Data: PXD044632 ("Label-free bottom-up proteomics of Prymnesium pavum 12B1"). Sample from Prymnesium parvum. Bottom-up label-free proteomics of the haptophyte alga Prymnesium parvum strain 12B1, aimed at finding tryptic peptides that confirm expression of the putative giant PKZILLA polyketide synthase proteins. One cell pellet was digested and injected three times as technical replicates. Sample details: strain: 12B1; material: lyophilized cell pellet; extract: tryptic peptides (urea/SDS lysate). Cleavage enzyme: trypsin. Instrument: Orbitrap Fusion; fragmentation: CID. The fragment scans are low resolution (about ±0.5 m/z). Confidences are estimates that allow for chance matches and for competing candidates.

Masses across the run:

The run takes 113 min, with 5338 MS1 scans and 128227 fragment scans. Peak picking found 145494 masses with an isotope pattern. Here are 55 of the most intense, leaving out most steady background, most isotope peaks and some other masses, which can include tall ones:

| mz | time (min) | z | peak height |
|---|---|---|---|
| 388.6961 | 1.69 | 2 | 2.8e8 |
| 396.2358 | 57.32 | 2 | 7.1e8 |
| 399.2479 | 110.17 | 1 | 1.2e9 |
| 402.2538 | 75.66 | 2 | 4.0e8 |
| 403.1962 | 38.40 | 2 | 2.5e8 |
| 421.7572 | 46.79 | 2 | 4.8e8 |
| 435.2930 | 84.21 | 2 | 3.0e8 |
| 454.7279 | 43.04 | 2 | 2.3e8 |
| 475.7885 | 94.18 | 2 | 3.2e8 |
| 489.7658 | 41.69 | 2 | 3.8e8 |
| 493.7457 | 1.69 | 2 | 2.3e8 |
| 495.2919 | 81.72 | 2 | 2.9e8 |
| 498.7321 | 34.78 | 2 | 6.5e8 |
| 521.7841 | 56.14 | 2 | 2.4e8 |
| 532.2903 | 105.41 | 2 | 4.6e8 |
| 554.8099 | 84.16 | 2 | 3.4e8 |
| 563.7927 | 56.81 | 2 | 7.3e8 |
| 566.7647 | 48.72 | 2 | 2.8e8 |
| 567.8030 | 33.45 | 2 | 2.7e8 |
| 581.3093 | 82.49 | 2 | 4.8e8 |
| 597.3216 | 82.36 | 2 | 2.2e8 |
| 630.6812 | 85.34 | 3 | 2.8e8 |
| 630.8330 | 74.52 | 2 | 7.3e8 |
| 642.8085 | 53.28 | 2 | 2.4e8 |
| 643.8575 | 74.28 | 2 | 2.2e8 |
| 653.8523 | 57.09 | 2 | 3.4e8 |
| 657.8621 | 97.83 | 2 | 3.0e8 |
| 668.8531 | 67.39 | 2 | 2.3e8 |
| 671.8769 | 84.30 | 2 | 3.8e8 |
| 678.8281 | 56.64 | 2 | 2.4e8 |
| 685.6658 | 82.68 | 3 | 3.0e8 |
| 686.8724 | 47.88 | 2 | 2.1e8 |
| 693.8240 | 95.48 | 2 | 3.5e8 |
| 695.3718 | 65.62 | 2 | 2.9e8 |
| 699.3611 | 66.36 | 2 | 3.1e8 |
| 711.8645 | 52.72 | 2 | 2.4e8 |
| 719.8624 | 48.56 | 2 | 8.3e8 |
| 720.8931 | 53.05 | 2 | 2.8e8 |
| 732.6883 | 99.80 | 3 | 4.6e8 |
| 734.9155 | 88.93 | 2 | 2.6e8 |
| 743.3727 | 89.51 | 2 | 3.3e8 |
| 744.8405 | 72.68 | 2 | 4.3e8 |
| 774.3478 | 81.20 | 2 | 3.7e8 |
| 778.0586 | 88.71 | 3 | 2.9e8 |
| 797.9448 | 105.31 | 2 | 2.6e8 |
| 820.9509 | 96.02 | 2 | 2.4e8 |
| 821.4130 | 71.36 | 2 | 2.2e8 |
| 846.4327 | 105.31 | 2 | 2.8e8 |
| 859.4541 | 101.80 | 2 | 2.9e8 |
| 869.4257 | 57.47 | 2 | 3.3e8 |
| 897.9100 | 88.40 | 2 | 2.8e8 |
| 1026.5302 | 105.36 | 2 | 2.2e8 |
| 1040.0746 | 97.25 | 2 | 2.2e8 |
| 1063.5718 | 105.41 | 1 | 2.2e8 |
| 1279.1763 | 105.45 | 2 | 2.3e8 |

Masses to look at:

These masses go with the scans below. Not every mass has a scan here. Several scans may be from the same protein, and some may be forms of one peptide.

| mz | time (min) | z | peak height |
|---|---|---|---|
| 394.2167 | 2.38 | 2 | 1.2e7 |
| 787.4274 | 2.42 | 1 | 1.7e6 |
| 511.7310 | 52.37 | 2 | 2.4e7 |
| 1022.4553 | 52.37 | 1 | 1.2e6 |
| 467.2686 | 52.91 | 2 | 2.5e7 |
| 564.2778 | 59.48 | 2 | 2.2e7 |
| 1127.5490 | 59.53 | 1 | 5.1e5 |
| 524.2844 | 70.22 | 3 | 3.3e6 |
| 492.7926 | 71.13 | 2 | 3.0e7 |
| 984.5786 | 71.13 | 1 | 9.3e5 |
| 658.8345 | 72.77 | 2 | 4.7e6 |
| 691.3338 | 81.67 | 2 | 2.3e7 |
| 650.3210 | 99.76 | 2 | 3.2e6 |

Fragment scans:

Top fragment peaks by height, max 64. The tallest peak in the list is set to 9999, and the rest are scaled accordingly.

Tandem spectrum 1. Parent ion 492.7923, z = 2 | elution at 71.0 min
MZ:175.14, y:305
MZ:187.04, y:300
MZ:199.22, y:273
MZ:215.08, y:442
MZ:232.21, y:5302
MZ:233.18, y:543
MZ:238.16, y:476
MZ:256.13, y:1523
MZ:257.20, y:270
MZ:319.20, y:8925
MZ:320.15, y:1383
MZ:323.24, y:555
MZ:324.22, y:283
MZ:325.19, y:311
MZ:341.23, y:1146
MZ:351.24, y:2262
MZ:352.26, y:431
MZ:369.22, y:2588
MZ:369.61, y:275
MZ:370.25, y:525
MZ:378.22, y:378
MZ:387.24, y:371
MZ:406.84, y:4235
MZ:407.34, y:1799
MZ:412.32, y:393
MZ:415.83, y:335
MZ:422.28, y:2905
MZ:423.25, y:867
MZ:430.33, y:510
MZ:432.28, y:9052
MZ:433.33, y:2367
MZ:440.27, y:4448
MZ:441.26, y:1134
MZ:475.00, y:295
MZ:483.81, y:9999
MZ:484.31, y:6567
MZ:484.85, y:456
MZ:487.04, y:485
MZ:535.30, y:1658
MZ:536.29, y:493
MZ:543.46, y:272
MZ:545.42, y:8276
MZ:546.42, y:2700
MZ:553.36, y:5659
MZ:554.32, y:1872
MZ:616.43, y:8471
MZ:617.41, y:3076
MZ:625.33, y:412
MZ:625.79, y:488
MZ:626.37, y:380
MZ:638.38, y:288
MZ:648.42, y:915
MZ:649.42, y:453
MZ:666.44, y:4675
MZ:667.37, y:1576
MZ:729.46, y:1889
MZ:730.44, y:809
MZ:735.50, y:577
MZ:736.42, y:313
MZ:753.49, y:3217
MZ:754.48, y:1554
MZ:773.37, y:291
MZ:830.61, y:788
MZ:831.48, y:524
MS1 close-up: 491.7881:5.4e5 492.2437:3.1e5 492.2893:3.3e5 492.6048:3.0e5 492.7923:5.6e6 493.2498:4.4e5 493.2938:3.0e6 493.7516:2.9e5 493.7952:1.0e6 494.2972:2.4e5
Ions assigned: y_1 at 175.14, y_2 at 232.21, y_3 at 319.20, y_4 at 432.28, y_5 at 545.42, y_6 at 616.43, y_7 at 729.46, y_8 at 830.61, y_8++ at 415.83, b_3 at 256.13, b_4 at 369.22, b_5 at 440.27, b_6 at 553.36, b_7 at 666.44, b_8 at 753.49, y_2-NH3 at 215.08, b_3-H2O at 238.16, b_4-H2O at 351.24, b_5-H2O at 422.28, b_6-H2O at 535.30, b_7-H2O at 648.42, b_8-H2O at 735.50, a_4 at 341.23, a_5 at 412.32, parent-H2O++ at 483.81, b_4-H2O isotope at 352.26, b_5-H2O isotope at 423.25, y_4 isotope at 433.33, b_5 isotope at 441.26, b_6-H2O isotope at 536.29, y_5 isotope at 546.42, b_6 isotope at 554.32, y_6 isotope at 617.41, b_7-H2O isotope at 649.42, b_7 isotope at 667.37, y_7 isotope at 730.44, b_8-H2O isotope at 736.42, b_8 isotope at 754.48, y_8 isotope at 831.48
What it could be:
1. GPTLALISGR (prob. 99%)

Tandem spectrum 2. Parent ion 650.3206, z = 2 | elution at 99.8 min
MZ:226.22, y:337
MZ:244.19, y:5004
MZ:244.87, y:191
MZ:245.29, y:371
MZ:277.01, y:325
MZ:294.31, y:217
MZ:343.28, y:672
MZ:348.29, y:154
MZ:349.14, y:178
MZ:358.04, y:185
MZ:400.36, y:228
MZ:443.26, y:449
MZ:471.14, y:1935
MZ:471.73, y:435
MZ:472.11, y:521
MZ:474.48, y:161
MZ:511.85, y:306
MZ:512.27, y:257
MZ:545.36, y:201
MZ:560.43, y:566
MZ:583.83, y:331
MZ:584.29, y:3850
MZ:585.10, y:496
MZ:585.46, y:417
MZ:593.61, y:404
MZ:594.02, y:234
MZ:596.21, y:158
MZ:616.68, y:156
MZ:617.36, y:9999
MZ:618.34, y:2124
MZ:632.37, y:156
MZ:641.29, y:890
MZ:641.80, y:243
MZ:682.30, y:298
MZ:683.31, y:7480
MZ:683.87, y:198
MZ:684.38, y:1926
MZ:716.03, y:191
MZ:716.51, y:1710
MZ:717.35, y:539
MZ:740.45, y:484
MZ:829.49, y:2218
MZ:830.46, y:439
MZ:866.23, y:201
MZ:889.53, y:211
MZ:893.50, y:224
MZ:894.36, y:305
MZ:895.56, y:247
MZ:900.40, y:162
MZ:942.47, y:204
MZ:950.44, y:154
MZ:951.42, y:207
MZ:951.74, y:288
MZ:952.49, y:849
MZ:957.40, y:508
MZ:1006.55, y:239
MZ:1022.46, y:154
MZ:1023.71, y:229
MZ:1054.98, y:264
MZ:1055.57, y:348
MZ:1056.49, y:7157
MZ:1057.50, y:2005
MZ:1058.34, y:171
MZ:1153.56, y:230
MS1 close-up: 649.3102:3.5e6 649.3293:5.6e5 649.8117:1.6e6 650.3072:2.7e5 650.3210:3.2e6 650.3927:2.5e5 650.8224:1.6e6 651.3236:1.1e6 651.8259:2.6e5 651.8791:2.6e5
Ions assigned: y_2 at 244.19, y_3 at 343.28, y_4 at 400.36, y_5 at 560.43, y_6 at 617.36, y_7 at 716.51, y_8 at 829.49, y_9 at 942.47, b_4 at 471.14, b_5 at 584.29, b_6 at 683.31, b_7 at 740.45, b_8 at 900.40, b_9 at 957.40, b_10 at 1056.49, b_11 at 1153.56, y_2-H2O at 226.22, a_4 at 443.26, parent-H2O++ at 641.29, b_5 isotope at 585.10, y_6 isotope at 618.34, y_7 isotope at 717.35, y_8 isotope at 830.46, b_10 isotope at 1057.50
What it could be:
1. C(+39.99)DVILVGC(+57.02)GVPK (prob. 70%)

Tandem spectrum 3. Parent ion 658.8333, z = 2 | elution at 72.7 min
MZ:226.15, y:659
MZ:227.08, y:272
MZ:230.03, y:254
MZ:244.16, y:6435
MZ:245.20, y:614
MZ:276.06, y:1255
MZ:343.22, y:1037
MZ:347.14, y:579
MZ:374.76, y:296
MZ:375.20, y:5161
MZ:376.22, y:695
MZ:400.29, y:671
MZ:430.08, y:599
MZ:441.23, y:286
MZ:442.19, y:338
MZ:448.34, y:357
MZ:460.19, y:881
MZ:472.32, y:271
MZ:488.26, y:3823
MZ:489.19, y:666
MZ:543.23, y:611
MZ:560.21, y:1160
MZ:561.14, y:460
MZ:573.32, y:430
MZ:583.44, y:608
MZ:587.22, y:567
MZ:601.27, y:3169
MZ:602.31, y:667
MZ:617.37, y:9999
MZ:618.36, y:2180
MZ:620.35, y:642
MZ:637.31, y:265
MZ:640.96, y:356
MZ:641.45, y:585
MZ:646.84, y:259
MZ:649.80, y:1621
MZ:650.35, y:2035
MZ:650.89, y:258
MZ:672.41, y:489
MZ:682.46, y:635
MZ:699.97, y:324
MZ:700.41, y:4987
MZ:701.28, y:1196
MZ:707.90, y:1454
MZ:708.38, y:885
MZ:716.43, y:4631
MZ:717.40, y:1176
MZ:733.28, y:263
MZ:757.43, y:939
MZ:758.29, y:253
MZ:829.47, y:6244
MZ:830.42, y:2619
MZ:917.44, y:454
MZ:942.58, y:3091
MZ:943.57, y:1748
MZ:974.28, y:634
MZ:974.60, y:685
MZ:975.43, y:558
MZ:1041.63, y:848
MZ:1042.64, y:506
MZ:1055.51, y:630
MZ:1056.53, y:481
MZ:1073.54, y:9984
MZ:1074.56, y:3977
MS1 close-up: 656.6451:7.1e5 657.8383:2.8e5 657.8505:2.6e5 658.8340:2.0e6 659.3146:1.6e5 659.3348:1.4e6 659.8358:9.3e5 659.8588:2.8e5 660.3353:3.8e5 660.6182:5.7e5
Ions assigned: y_2 at 244.16, y_3 at 343.22, y_4 at 400.29, y_5 at 560.21, y_6 at 617.37, y_7 at 716.43, y_8 at 829.47, y_9 at 942.58, y_10 at 1041.63, b_2 at 276.06, b_3 at 375.20, b_4 at 488.26, b_5 at 601.27, b_6 at 700.41, b_7 at 757.43, b_8 at 917.44, b_9 at 974.60, b_10 at 1073.54, y_2-H2O at 226.15, y_5-NH3 at 543.23, b_5-H2O at 583.44, b_6-H2O at 682.46, b_10-H2O at 1055.51, a_3 at 347.14, a_4 at 460.19, a_5 at 573.32, a_6 at 672.41, parent-H2O++ at 649.80, b_3 isotope at 376.22, b_4 isotope at 489.19, y_5 isotope at 561.14, b_5 isotope at 602.31, y_6 isotope at 618.36, b_6 isotope at 701.28, y_7 isotope at 717.40, b_7 isotope at 758.29, y_8 isotope at 830.42, y_9 isotope at 943.57, y_10 isotope at 1042.64, b_10-H2O isotope at 1056.53, b_10 isotope at 1074.56
What it could be:
1. C(+57.02)DVILVGC(+57.02)GVPK (prob. 99%)

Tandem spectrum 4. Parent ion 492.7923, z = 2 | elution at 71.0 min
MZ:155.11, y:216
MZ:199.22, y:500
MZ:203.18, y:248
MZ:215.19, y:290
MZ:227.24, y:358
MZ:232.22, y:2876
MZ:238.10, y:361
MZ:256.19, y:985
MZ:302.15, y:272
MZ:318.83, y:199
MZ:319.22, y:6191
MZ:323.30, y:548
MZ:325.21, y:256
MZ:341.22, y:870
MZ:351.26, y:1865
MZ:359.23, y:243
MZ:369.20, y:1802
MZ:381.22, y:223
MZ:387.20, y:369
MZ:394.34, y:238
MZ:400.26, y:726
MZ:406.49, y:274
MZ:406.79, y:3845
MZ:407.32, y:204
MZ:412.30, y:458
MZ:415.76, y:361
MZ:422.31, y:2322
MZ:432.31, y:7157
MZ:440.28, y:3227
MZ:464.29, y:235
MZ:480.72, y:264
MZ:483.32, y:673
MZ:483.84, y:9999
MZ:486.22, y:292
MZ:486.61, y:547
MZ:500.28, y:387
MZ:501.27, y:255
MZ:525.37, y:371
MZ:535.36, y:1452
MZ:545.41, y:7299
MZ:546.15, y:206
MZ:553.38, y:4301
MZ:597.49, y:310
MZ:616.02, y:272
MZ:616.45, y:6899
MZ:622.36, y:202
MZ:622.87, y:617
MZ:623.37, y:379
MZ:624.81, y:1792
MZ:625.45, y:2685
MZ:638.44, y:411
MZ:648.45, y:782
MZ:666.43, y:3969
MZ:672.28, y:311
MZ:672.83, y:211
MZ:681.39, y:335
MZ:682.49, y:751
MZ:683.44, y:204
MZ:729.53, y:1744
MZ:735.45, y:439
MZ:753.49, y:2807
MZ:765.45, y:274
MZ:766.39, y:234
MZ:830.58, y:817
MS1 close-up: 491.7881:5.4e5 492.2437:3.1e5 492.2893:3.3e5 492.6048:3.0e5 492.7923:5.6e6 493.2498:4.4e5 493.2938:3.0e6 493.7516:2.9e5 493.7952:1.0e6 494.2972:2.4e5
The same precursor as scan 1 and at about the same time. Shared peaks include scan 1's b_8, y_2, y_3, y_4, y_5, y_6, y_7 and y_8.
Ions assigned: y_2 at 232.22, y_3 at 319.22, y_4 at 432.31, y_5 at 545.41, y_6 at 616.45, y_7 at 729.53, y_8 at 830.58, b_2 at 155.11, b_3 at 256.19, b_4 at 369.20, b_5 at 440.28, b_6 at 553.38, b_7 at 666.43, b_8 at 753.49, y_2-NH3 at 215.19, y_3-NH3 at 302.15, b_3-H2O at 238.10, b_4-H2O at 351.26, b_5-H2O at 422.31, b_6-H2O at 535.36, b_7-H2O at 648.45, b_8-H2O at 735.45, a_4 at 341.22, a_5 at 412.30, a_6 at 525.37, a_7 at 638.44, parent-H2O++ at 483.84
What it could be:
1. GPTLALISGR (prob. 99%)

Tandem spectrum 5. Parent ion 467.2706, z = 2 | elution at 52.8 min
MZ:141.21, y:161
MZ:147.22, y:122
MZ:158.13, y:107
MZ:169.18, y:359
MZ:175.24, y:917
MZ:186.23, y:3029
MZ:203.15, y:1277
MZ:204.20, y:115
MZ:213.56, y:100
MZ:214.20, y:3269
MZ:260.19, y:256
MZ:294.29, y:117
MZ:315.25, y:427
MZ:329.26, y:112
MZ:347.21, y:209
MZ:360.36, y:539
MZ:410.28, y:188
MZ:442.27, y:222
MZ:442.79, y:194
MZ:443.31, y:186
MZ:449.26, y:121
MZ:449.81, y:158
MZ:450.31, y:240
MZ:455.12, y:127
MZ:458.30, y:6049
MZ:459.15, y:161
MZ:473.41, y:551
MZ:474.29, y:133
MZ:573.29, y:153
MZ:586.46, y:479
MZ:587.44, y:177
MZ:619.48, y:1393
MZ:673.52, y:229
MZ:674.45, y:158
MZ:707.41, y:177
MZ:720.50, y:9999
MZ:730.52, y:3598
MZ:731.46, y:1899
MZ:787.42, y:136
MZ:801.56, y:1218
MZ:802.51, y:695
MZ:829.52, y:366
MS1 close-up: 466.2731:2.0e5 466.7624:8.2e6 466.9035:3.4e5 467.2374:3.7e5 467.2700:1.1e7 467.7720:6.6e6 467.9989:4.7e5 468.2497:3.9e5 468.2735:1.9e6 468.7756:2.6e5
Ions assigned: y_1 at 147.22, y_2 at 260.19, y_5 at 619.48, y_6 at 720.50, b_2 at 214.20, b_3 at 315.25, y_7-H2O at 801.56, a_2 at 186.23, parent-H2O++ at 458.30
What it could be:
1. NVTPYVLK (prob. 50%)
2. NVTPYVIK (prob. 50%)
The sequence fits with Ile and with Leu.

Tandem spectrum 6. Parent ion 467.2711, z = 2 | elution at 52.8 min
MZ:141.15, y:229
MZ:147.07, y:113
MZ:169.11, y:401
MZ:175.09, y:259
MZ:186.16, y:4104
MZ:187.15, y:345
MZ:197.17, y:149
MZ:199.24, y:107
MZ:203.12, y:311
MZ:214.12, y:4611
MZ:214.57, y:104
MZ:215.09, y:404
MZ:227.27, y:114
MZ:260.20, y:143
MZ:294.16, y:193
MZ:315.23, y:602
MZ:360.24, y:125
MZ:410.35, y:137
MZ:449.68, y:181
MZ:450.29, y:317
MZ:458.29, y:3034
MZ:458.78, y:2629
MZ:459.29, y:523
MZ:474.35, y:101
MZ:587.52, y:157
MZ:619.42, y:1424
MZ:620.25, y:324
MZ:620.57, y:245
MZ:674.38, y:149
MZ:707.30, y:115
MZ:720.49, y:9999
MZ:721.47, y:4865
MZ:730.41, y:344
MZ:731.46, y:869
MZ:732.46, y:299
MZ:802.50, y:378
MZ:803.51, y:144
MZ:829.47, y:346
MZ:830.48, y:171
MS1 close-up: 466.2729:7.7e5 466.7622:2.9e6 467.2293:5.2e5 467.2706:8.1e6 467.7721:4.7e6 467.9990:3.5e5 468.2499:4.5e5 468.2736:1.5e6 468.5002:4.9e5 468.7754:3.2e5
Ions assigned: y_5 at 619.42, y_6 at 720.49, b_2 at 214.12, b_3 at 315.23, y_7-NH3 at 802.50, a_2 at 186.16, parent-H2O++ at 458.29, y_5 isotope at 620.25, y_6 isotope at 721.47, y_7-NH3 isotope at 803.51
What it could be:
1. NVTPYVLK (prob. 50%)
2. NVTPYVIK (prob. 50%)
The sequence fits with Ile and with Leu.

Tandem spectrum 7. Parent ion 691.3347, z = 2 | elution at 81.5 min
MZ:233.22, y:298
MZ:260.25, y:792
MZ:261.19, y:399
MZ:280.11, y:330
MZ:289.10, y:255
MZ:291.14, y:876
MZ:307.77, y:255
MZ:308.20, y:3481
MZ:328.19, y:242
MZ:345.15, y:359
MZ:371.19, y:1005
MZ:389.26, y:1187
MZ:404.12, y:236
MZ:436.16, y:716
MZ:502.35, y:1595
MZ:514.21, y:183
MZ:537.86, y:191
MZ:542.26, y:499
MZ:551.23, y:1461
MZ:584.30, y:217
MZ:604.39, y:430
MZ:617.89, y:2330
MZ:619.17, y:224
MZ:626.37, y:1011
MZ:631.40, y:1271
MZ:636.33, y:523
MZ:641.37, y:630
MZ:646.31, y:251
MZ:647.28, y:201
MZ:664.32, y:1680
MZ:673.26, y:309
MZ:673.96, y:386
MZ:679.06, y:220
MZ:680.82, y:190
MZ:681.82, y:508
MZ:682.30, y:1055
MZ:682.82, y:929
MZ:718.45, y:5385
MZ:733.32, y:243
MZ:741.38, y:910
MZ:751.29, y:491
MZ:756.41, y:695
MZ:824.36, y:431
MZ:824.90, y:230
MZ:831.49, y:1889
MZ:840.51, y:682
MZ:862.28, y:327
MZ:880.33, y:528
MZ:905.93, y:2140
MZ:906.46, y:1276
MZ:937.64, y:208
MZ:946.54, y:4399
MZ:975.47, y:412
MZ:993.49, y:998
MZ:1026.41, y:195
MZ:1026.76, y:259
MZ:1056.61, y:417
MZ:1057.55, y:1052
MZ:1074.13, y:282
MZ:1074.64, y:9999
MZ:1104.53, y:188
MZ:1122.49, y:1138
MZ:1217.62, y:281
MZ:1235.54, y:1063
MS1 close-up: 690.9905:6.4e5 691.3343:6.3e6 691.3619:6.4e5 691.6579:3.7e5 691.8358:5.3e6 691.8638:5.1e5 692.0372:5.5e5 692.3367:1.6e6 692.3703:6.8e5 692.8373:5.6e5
Ions assigned: y_2 at 260.25, y_3 at 389.26, y_4 at 502.35, y_5 at 631.40, y_6 at 718.45, y_7 at 831.49, y_8 at 946.54, y_9 at 1074.64, y_10++ at 617.89, b_2 at 308.20, b_3 at 436.16, b_4 at 551.23, b_5 at 664.32, b_6 at 751.29, b_7 at 880.33, b_8 at 993.49, b_9 at 1122.49, b_10 at 1235.54, y_3-H2O at 371.19, y_9-H2O at 1056.61, y_9-NH3 at 1057.55, b_2-NH3 at 291.14, b_5-H2O at 646.31, b_6-H2O at 733.32, b_7-H2O at 862.28, b_8-H2O at 975.47, b_9-H2O at 1104.53, a_2 at 280.11, a_5 at 636.33, parent-H2O++ at 682.30
What it could be:
1. FC(+57.02)QDLSEIEIK (prob. 99%)

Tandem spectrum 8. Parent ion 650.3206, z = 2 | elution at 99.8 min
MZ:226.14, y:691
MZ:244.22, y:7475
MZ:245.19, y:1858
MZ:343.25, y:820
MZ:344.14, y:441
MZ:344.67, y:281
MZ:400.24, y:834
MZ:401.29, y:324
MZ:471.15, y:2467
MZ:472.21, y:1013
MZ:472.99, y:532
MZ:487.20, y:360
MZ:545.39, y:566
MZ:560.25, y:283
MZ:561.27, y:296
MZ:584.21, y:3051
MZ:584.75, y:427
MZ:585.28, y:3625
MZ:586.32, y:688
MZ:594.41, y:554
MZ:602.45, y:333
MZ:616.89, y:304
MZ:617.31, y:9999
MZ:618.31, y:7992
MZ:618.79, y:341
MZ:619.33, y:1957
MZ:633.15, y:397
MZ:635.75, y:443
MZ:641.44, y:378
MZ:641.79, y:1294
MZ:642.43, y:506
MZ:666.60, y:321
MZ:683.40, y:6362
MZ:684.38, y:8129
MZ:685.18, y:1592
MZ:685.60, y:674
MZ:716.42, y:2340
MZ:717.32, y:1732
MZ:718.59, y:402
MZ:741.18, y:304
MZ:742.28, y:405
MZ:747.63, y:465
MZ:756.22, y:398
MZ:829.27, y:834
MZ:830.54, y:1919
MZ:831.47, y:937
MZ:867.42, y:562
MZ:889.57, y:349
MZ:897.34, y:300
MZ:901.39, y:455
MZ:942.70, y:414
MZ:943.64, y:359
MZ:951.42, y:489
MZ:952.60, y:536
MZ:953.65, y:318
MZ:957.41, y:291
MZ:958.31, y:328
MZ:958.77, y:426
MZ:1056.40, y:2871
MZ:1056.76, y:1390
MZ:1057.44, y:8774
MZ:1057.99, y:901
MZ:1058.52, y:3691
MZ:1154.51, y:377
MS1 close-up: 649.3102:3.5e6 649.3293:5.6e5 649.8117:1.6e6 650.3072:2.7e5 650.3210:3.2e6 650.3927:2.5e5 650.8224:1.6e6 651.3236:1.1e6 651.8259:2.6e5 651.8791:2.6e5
Compared with scan 3, the neutral mass is about 17.03 Da lighter. Shared peaks include scan 3's y_2, y_3, y_4, y_5, y_6, y_7, y_8 and y_9. Shifted by that mass: scan 3's b_4 to 471.15, b_5 to 584.21, b_6 to 683.40, b_9 to 957.41, b_10 to 1056.40.
Ions assigned: y_2 at 244.22, y_3 at 343.25, y_4 at 400.24, y_5 at 560.25, y_6 at 617.31, y_7 at 716.42, y_8 at 829.27, y_9 at 942.70, b_4 at 471.15, b_5 at 584.21, b_6 at 683.40, b_9 at 957.41, b_10 at 1056.40, y_2-H2O at 226.14, parent-H2O++ at 641.44, b_4 isotope at 472.21
What it could be:
1. C(+39.99)DVILVGC(+57.02)GVPK (prob. 70%)

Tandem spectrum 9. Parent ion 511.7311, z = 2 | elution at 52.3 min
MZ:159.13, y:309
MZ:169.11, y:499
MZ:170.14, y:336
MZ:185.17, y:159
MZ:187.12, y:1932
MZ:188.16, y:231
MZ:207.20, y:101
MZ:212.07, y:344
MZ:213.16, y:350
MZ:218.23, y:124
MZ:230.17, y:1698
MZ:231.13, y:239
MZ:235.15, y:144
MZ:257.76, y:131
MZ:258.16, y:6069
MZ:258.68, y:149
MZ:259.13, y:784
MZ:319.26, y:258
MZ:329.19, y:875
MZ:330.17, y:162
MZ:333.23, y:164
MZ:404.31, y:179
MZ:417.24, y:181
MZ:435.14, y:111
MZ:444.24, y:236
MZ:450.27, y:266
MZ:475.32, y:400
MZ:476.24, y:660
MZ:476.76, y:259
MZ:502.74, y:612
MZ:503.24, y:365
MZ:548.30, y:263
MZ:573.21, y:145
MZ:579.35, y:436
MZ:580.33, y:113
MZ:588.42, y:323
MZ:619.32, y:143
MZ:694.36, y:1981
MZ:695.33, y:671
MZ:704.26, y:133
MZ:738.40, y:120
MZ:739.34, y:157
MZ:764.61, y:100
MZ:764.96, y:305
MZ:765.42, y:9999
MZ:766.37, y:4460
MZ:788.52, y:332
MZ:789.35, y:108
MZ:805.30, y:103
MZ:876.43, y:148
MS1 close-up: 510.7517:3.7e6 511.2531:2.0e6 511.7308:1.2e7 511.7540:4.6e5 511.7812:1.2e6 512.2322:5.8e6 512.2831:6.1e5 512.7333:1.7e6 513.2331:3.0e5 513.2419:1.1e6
Ions assigned: y_2 at 218.23, y_3 at 319.26, y_4 at 450.27, y_5 at 579.35, y_6 at 694.36, y_7 at 765.42, y_8++ at 476.24, b_2 at 258.16, b_3 at 329.19, b_4 at 444.24, b_6 at 704.26, b_8 at 876.43, a_2 at 230.17, parent-H2O++ at 502.74, immonium W at 159.13, y_5 isotope at 580.33, y_6 isotope at 695.33, y_7 isotope at 766.37
What it could be:
1. AWADEMTAK (prob. 99%)

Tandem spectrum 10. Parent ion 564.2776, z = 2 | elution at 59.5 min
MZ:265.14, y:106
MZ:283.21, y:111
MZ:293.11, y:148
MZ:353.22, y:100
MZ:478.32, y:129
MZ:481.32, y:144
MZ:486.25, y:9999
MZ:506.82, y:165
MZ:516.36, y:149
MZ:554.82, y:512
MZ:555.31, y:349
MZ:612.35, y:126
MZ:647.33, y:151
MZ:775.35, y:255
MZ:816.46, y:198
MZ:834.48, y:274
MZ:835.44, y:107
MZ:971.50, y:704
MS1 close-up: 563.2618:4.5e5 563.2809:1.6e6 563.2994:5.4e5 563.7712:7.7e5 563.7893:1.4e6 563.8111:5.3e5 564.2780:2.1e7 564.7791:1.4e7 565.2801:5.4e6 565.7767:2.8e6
Ions assigned: y_4 at 481.32, y_6 at 775.35, y_8 at 971.50, y_8++ at 486.25, b_4 at 353.22, b_5 at 516.36, b_6 at 647.33, parent-H2O++ at 555.31
What it could be:
1. GVPVYMGYNK (prob. 90%)

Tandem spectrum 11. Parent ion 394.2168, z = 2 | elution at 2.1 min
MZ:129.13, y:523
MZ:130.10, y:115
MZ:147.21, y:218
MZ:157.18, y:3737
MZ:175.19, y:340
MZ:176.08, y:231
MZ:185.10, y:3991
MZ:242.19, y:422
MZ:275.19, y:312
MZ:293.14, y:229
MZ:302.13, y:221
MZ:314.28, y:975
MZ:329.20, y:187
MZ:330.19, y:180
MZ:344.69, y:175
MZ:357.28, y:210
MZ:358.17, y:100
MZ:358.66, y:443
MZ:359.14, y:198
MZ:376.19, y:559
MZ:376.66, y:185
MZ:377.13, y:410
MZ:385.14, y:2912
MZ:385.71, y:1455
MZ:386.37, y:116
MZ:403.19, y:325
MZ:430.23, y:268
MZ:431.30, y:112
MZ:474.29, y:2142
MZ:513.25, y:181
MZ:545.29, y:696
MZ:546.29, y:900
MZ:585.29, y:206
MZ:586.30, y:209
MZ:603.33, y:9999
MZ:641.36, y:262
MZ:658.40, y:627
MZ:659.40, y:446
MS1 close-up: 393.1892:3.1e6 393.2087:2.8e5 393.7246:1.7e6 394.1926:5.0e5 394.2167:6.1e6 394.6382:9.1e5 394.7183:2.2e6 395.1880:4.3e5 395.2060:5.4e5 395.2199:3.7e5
Ions assigned: y_1 at 147.21, y_2 at 275.19, y_3 at 403.19, y_4 at 474.29, y_5 at 603.33, y_5++ at 302.13, b_2 at 185.10, b_3 at 314.28, b_5 at 513.25, b_6 at 641.36, y_1-H2O at 129.13, y_5-H2O at 585.29, y_5-NH3 at 586.30, a_2 at 157.18, a_4 at 357.28
What it could be:
1. ALEAQQK (prob. 99%)

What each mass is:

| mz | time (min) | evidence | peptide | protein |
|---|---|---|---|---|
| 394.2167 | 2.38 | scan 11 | ALEAQQK | Gfo/Idh/MocA-like oxidoreductase N-terminal domain-containing protein (A0AB34IR29) |
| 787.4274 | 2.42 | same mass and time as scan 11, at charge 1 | ALEAQQK | Gfo/Idh/MocA-like oxidoreductase N-terminal domain-containing protein (A0AB34IR29) |
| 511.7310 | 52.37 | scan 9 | AWADEMTAK | Gfo/Idh/MocA-like oxidoreductase N-terminal domain-containing protein (A0AB34IR29) |
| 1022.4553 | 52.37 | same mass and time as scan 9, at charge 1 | AWADEMTAK | Gfo/Idh/MocA-like oxidoreductase N-terminal domain-containing protein (A0AB34IR29) |
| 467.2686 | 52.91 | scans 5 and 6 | NVTPYVLK (I or L uncertain) | Gfo/Idh/MocA-like oxidoreductase N-terminal domain-containing protein (A0AB34IR29) |
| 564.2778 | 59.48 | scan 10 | GVPVYMGYNK | Gfo/Idh/MocA-like oxidoreductase N-terminal domain-containing protein (A0AB34IR29) |
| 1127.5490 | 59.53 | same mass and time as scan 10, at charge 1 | GVPVYMGYNK | Gfo/Idh/MocA-like oxidoreductase N-terminal domain-containing protein (A0AB34IR29) |
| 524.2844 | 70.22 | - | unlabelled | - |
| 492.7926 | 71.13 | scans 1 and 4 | GPTLALISGR | Gfo/Idh/MocA-like oxidoreductase N-terminal domain-containing protein (A0AB34IR29) |
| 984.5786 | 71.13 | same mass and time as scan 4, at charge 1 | GPTLALISGR | Gfo/Idh/MocA-like oxidoreductase N-terminal domain-containing protein (A0AB34IR29) |
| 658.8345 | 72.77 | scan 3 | C(+57.02)DVILVGC(+57.02)GVPK | Gfo/Idh/MocA-like oxidoreductase N-terminal domain-containing protein (A0AB34IR29) |
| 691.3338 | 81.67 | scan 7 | FC(+57.02)QDLSEIEIK | Gfo/Idh/MocA-like oxidoreductase N-terminal domain-containing protein (A0AB34IR29) |
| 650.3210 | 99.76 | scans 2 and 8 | C(+39.99)DVILVGC(+57.02)GVPK (uncertain) | Gfo/Idh/MocA-like oxidoreductase N-terminal domain-containing protein (A0AB34IR29), if the peptide is right |

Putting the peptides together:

- Scans 1, 3, 4, 5, 6, 7, 9, 10 and 11: 7 peptides of Gfo/Idh/MocA-like oxidoreductase N-terminal domain-containing protein (AB1Y20_012097, A0AB34IR29). These scans cover residues 67-78, 122-130, 135-155 and 198-222 of its 425 residues. Scans 2 and 8 may belong here too.